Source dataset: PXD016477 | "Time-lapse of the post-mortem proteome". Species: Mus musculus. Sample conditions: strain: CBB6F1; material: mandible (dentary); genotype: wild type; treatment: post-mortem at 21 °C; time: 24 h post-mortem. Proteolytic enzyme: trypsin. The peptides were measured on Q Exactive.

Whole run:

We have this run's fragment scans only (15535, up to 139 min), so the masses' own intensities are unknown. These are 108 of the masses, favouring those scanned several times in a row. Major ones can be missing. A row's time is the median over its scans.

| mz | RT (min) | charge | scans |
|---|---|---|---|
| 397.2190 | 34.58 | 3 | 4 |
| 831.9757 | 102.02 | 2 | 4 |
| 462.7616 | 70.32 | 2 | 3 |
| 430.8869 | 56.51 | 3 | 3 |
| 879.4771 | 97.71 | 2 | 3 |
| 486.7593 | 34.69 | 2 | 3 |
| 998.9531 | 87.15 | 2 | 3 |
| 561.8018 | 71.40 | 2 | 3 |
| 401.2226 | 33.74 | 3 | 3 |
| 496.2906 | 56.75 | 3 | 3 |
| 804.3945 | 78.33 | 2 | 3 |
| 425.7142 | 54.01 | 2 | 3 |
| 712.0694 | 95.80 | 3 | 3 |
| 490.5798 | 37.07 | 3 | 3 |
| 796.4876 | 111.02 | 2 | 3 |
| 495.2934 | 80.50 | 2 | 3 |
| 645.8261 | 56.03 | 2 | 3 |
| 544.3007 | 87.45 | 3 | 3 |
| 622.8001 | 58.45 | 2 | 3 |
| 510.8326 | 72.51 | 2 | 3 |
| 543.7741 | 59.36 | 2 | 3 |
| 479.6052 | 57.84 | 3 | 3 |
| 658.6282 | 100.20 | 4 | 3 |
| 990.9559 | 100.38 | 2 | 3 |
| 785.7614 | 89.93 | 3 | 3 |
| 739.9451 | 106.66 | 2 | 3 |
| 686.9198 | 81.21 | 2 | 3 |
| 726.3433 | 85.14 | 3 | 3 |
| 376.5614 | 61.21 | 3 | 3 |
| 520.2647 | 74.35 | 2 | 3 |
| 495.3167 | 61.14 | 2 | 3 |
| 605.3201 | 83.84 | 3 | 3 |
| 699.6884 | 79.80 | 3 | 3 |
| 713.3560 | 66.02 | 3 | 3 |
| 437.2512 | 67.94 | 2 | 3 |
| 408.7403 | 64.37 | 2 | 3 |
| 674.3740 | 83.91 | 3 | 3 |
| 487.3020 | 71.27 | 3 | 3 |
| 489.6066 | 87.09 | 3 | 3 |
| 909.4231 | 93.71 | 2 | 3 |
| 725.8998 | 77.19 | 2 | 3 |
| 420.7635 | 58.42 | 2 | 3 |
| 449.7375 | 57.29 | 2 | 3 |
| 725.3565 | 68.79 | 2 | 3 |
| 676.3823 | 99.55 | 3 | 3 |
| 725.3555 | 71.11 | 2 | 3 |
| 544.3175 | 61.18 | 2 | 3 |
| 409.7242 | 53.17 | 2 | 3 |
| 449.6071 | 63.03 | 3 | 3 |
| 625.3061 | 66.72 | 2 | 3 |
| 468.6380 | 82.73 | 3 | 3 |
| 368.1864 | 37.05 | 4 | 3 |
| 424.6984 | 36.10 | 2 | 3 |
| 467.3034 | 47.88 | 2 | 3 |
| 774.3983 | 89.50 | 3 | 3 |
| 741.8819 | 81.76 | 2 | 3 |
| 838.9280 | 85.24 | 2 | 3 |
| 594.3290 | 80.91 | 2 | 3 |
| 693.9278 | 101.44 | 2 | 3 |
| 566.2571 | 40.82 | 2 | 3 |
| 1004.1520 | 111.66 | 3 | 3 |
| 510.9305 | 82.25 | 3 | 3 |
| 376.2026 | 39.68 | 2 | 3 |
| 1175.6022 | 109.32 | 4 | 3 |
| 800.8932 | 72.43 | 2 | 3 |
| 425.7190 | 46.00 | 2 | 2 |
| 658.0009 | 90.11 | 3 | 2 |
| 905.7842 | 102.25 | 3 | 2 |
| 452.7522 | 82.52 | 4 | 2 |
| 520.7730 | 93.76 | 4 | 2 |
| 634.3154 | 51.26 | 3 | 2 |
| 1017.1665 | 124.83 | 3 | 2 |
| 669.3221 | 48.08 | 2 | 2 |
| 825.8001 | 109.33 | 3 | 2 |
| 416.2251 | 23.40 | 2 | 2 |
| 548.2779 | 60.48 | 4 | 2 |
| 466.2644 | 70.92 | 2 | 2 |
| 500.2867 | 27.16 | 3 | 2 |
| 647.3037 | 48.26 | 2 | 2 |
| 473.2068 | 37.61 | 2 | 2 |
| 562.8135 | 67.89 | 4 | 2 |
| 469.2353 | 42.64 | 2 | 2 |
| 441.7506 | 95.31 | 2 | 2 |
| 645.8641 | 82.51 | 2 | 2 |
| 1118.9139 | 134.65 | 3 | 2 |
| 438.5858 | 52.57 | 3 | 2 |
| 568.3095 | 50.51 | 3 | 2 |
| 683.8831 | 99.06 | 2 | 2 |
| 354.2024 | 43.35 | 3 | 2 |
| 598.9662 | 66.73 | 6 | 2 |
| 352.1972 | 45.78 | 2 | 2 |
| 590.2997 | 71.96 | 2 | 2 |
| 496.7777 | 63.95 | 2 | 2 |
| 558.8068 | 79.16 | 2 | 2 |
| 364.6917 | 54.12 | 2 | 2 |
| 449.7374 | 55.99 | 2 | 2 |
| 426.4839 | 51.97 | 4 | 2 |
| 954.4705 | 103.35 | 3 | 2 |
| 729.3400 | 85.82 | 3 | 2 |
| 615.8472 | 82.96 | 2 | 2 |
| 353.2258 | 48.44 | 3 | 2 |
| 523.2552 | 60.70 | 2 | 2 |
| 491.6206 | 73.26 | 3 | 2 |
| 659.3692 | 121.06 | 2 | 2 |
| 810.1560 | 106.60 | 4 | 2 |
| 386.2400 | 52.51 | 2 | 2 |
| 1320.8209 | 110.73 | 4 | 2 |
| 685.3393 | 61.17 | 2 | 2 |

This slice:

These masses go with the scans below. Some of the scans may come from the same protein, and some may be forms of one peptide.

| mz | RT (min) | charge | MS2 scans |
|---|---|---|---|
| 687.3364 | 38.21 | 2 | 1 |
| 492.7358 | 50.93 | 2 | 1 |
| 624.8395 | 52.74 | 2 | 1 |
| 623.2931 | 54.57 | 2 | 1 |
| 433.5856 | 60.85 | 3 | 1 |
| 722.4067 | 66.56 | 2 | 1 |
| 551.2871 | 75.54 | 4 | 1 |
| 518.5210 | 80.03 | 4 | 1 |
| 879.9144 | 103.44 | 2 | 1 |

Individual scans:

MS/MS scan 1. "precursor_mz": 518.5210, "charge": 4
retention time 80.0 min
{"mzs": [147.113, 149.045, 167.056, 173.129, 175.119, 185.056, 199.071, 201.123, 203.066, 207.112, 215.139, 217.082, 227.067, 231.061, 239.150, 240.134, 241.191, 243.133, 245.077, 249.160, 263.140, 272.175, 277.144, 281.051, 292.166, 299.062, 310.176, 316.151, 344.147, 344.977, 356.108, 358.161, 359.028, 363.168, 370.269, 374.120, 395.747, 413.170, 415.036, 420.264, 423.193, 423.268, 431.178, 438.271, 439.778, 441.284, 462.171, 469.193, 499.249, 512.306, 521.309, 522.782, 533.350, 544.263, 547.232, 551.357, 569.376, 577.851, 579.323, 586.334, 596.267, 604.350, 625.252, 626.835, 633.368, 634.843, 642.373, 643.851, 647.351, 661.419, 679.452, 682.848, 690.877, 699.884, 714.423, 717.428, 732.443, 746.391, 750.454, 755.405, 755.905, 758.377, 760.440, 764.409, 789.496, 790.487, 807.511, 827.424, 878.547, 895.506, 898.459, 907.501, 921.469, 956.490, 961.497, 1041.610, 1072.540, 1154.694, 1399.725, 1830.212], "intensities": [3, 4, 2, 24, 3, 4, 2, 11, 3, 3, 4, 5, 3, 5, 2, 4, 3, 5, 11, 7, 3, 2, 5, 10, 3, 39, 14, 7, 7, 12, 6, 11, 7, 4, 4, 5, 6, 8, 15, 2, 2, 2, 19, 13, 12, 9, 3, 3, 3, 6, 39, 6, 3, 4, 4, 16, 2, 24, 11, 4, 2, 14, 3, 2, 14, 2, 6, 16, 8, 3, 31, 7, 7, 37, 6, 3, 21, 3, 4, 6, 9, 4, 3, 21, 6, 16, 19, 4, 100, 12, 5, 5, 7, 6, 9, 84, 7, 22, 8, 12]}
Likeliest peptide: SIDDLEDELYAQKLKYK
Probability correct: 0.99
Fragment ions:
878.55  y7
1041.61  y8
521.31  y8++
699.88  y11++
679.45  y5
173.13  a2
577.85  y9++
1154.69  y9
764.41  y12++
431.18  b4
807.51  y6
551.36  y4
790.49  y6-NH3
633.37  y10-H2O++
310.18  y2
438.27  y3
439.78  y7++
358.16  internal DLE
245.08  internal ED
201.12  b2
755.91  y12-H2O++ M+1
441.28  internal AQKL
413.17  b4-H2O
344.15  internal IDD
690.88  y11-H2O++
316.15  b3
356.11  internal EDE-H2O
642.37  y10++
755.41  y12-H2O++
395.75  y6-NH3++
374.12  internal EDE
231.06  internal DD
243.13  internal LE
217.08  internal ED-CO
215.14  internal LE-CO
544.26  b5
363.17  internal YAQ
227.07  internal ED-H2O
533.35  y4-H2O
147.11  y1
203.07  internal DD-CO
292.17  y2-H2O
420.26  y3-H2O

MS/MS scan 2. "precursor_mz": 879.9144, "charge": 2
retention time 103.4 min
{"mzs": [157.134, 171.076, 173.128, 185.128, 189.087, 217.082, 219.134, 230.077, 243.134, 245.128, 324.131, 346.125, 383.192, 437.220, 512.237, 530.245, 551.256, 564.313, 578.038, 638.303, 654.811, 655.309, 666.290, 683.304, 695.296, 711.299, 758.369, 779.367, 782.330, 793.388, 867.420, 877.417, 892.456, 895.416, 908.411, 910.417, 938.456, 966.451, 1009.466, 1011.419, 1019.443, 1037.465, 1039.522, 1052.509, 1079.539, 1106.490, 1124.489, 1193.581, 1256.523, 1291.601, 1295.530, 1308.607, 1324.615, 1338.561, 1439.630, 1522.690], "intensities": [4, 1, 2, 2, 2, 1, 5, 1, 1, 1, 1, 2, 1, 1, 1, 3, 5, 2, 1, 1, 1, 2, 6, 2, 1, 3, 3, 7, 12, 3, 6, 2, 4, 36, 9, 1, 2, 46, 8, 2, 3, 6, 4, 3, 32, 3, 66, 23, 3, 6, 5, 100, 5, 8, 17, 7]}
Likeliest peptide: AISEELDHALNDMTSI
Probability correct: 0.99
Fragment ions:
1308.61  b12
966.45  b9
895.42  b8
1079.54  b10
1193.58  b11
1522.69  b14-H2O
867.42  a8
219.13  y2
157.13  a2
530.25  b5
189.09  internal TS
938.46  a9
346.13  internal SEE
185.13  b2
324.13  internal DHA
243.13  internal EL
217.08  internal SE
230.08  internal ND
512.24  b5-H2O
171.08  internal TS-H2O
383.19  b4-H2O
654.81  b12++

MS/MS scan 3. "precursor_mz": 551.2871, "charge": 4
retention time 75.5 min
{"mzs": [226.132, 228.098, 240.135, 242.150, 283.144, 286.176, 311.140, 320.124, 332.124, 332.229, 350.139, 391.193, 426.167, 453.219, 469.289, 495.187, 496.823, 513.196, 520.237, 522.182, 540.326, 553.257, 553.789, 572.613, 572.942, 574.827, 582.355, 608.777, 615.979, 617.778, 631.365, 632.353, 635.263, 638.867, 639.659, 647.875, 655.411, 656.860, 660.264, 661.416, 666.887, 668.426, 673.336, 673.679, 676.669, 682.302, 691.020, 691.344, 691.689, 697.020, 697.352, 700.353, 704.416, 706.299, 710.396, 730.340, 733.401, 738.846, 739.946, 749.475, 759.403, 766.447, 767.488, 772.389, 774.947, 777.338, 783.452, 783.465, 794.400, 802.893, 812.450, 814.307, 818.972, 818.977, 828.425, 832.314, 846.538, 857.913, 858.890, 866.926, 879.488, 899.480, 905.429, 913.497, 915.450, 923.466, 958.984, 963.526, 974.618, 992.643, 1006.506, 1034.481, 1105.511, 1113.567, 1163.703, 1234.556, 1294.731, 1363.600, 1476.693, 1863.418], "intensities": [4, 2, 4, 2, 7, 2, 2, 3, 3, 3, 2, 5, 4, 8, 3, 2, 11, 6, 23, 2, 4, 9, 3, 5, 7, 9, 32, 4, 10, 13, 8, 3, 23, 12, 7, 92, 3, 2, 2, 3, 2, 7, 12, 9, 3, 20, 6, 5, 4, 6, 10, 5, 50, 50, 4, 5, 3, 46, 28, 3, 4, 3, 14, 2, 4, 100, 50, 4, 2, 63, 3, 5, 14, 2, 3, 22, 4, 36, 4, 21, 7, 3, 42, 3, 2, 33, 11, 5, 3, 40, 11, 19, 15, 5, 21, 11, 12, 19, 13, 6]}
Likeliest peptide: LATALQKLEEAEKAADESER
Probability correct: 0.99
Fragment ions:
777.34  y7
802.89  y14++
706.30  y6
738.85  y13++
905.43  y8
857.91  y15-H2O++
923.47  y16++
635.26  y5
520.24  y4
866.93  y15++
682.30  y12++
1363.60  y12
1034.48  y9
1105.51  y10
617.78  y11++
1476.69  y13
673.34  y18+++
1234.56  y11
958.98  y17++
615.98  y16+++
697.35  y19+++ M+1
553.26  y10++
453.22  y8++
639.66  y17+++
697.02  y19+++
730.34  y13-NH3++
391.19  y3
608.78  y11-H2O++
676.67  b19+++
242.15  internal LQ
286.18  b3

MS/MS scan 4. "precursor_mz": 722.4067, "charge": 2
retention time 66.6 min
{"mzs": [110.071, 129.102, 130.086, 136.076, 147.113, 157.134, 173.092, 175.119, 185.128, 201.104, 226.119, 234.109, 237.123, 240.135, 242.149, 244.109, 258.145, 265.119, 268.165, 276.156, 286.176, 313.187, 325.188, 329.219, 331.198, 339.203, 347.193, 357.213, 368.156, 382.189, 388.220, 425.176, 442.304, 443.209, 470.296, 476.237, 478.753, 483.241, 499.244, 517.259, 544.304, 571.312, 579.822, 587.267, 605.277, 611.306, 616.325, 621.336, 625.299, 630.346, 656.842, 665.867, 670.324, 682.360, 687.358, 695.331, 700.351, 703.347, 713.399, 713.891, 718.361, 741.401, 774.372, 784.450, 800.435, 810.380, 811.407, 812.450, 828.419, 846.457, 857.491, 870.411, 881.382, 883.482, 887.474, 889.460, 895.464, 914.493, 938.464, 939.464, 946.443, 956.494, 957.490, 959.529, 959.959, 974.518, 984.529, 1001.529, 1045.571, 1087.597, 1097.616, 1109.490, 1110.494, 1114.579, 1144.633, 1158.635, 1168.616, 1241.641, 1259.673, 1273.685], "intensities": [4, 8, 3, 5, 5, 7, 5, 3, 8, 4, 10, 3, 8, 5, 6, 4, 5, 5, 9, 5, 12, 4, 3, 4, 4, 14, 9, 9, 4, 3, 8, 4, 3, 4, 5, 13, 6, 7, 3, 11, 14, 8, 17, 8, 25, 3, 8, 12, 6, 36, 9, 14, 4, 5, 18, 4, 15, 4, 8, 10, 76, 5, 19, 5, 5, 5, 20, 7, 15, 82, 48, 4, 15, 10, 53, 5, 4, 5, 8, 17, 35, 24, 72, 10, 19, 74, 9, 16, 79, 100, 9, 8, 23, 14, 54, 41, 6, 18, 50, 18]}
Against scan 3, the neutral mass is about 758.32 Da lighter. The peaks in common include scan 3's b3. Shifted by that mass: scan 3's y8 to 147.11 (y1 here), y9 to 276.16 (y2 here), y10 to 347.19 (y3 here), y11 to 476.24 (y4 here), y12 to 605.28 (y5 here).
Likeliest peptide: LATALQKLEEAEK
Probability correct: 0.99
Fragment ions:
1087.60  y9
846.46  y7
718.36  y6
974.52  y8
957.49  y8-NH3
1259.67  y11
1158.64  y10
630.35  y11++
605.28  y5
579.82  y10++
700.35  y6-H2O
665.87  y12++
339.20  b4-H2O
544.30  y9++
476.24  y4
621.34  y11-H2O++
286.18  b3
713.89  precursor-NH3++
357.21  b4
268.17  b3-H2O
1097.62  b10
347.19  y3
185.13  b2
129.10  y1-H2O
587.27  y5-H2O
571.31  y10-NH3++
713.40  precursor-H2O++
157.13  a2
478.75  y8-H2O++
242.15  internal LQ
276.16  y2
258.15  y2-H2O
470.30  b5
173.09  internal AT
147.11  y1
329.22  a4
313.19  internal ALQ
442.30  a5
130.09  y1-NH3

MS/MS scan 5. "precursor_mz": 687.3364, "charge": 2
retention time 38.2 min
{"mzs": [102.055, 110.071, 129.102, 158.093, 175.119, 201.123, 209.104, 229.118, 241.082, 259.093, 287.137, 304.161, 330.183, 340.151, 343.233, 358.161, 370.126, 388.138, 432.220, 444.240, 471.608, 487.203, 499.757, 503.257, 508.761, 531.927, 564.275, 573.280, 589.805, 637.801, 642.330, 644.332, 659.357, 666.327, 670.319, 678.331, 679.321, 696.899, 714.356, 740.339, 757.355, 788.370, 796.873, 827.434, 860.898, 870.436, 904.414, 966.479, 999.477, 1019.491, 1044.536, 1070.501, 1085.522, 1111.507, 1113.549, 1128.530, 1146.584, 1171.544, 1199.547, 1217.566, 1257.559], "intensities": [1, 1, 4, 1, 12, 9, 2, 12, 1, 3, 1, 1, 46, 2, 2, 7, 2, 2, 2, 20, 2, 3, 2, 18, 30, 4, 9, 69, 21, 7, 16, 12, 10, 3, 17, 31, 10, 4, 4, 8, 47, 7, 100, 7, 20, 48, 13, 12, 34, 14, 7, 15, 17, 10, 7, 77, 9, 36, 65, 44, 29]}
Likeliest peptide: VEEELDRAQER
Probability correct: 0.99
Fragment ions:
1128.53  y9-NH3
573.28  y9++
1199.55  b10
870.44  y7-NH3
757.36  y6-NH3
330.18  y5++
999.48  y8-NH3
678.33  precursor-H2O++
508.76  y8++
1257.56  y10-NH3
444.24  y7++
503.26  y4
642.33  y5-NH3
1070.50  b9
229.12  b2
175.12  y1
659.36  y5
564.28  y9-H2O++
201.12  a2
637.80  y10++
358.16  b3
259.09  internal EE
487.20  b4
499.76  y8-H2O++
388.14  internal EEE
370.13  internal EEE-H2O
432.22  y3
340.15  b3-H2O
287.14  y2-NH3
241.08  internal EE-H2O
102.06  Imm-E
304.16  y2
158.09  y1-NH3

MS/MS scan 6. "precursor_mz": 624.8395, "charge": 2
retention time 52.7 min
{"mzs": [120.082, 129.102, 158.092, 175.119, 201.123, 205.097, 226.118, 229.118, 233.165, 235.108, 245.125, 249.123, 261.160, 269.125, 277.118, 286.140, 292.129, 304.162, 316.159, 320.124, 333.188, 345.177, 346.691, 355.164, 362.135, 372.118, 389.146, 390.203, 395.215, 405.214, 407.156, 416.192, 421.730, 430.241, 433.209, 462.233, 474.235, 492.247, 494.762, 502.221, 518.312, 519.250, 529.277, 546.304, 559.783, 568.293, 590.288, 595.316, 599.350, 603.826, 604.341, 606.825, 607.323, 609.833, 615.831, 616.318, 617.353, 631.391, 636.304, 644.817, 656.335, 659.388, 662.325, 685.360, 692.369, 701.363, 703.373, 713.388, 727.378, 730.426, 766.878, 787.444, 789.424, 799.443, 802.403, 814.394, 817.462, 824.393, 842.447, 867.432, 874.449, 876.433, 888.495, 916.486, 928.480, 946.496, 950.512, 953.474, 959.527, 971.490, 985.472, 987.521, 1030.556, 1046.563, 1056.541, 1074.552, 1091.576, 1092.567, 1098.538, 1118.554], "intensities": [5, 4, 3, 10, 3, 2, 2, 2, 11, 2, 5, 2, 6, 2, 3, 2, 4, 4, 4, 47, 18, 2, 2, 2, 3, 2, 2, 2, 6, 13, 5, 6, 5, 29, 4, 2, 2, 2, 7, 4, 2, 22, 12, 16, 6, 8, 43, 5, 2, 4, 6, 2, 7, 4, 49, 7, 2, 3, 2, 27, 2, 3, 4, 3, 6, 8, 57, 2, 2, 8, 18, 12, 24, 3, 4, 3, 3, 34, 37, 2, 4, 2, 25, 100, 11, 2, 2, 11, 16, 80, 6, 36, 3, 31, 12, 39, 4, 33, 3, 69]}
Likeliest peptide: none found

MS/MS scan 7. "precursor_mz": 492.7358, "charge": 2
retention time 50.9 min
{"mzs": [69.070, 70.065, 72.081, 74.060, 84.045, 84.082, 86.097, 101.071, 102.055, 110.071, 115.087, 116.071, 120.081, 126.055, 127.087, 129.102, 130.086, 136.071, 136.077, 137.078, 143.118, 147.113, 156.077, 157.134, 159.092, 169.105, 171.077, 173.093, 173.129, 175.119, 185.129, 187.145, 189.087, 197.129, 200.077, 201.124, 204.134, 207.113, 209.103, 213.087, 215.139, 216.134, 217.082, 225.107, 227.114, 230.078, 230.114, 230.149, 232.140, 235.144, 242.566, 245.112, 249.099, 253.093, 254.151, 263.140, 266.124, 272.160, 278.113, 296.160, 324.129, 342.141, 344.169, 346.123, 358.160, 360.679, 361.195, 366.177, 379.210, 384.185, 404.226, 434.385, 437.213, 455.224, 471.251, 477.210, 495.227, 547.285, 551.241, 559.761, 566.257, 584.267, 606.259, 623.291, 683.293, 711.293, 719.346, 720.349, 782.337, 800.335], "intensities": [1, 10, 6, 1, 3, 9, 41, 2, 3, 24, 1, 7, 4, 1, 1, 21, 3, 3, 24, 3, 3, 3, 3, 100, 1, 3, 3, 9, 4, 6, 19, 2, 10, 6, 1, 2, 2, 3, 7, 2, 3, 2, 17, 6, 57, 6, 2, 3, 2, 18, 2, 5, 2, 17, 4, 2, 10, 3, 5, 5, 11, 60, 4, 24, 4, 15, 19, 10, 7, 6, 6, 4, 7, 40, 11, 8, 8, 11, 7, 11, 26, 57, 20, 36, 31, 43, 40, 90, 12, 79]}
Likeliest peptide: AISEELDHA
Probability correct: 0.99
Fragment ions:
157.13  a2
800.34  y7
342.14  y3
227.11  y2
584.27  y5
86.10  Imm-L/I
455.22  y4
566.26  y5-H2O
346.12  internal SEE
110.07  Imm-H
185.13  b2
217.08  internal SE
253.09  internal DH
782.34  y7-H2O
324.13  y3-H2O
189.09  internal SE-CO
366.18  internal LDH
437.21  y4-H2O
209.10  y2-H2O
173.13  internal IS-CO
254.15  b3-H2O
358.16  internal ELD
102.06  Imm-E
272.16  b3
84.05  Imm-E-H2O
201.12  internal IS

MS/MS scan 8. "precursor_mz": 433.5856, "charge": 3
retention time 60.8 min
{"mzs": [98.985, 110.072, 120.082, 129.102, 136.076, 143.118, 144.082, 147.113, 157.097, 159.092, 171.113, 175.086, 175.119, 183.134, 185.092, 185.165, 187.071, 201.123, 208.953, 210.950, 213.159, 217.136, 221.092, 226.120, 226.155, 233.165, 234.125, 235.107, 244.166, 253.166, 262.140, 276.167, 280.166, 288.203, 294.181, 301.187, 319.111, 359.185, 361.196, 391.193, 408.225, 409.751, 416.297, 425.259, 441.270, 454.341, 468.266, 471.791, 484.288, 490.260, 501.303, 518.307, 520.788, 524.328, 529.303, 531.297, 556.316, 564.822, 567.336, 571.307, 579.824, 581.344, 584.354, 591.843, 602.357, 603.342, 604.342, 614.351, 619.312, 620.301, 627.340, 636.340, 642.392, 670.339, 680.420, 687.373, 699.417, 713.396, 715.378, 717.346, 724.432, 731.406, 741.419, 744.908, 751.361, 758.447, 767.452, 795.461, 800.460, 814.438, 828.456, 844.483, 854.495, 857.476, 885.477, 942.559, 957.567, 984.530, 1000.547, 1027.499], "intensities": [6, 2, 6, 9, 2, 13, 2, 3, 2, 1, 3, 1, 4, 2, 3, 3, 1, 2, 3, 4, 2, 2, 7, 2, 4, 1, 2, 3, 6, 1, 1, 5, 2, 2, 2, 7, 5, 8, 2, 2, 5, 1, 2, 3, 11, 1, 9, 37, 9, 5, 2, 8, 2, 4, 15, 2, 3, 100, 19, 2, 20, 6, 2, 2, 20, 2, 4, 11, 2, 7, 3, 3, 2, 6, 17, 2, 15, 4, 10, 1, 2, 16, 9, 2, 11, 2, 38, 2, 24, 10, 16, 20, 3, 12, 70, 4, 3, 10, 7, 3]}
Likeliest peptide: AVADAIRTSLGPK
Probability correct: 0.99
Fragment ions:
564.82  y11++
885.48  b9
471.79  y9++
602.36  y6
529.30  y10++
143.12  a2
614.35  y12++
741.42  y7-NH3
129.10  y1-H2O
301.19  y3
244.17  y2
226.16  y2-H2O
171.11  b2
147.11  y1
758.45  y7
501.30  y5
520.79  y10-NH3++

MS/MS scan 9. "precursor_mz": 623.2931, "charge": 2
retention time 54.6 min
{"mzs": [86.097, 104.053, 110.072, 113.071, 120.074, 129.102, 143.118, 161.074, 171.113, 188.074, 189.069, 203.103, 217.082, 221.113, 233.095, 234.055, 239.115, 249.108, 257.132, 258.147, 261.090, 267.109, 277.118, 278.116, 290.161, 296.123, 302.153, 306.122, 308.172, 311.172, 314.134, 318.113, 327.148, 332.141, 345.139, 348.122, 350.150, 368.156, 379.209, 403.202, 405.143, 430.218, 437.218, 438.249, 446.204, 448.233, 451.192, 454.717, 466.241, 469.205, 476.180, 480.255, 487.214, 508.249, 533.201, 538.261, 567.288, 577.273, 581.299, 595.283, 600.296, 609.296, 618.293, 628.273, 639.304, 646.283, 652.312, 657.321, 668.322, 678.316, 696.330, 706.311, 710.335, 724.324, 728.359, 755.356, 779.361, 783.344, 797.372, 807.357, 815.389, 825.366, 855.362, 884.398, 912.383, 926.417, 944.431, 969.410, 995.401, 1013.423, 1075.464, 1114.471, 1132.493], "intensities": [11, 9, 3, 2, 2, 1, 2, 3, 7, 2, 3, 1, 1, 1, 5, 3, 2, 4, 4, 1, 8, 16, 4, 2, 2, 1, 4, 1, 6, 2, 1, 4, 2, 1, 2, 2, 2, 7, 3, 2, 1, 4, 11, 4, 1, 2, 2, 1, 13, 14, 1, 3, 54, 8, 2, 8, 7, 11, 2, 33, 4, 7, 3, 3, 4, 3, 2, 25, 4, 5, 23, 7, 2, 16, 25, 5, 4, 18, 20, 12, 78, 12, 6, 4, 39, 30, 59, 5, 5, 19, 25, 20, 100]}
Likeliest peptide: LDHALNDM(+15.99)TSI
Probability correct: 0.90
Fragment ions:
1132.49  y10
926.42  b8
1114.47  b10
86.10  Imm-L/I
437.22  b4
104.05  Imm-M
779.36  b7
110.07  Imm-H

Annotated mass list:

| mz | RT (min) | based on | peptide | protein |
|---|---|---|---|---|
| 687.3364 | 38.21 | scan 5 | VEEELDRAQER | Tpm1 (or a close relative) |
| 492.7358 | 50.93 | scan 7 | AISEELDHA | Tpm1 |
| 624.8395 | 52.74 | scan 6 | no label | - |
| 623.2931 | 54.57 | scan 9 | LDHALNDM(+15.99)TSI | Tpm1 (or a close relative) |
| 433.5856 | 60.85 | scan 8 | AVADAIRTSLGPK | Cct4 |
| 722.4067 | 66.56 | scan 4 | LATALQKLEEAEK | Tpm1 (or a close relative) |
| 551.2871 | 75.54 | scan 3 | LATALQKLEEAEKAADESER | Tpm1 (or a close relative) |
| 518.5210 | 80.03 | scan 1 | SIDDLEDELYAQKLKYK | Tpm1 |
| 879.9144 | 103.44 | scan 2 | AISEELDHALNDMTSI | Tpm1 |

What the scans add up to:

- Scans 1, 2, 3, 4, 5, 7 and 9: 7 peptides of Tropomyosin alpha-1 chain (Tpm1, P58771). These scans cover residues 95-125 and 252-284 of its 284 residues. 4 of the peptides could also come from a close relative.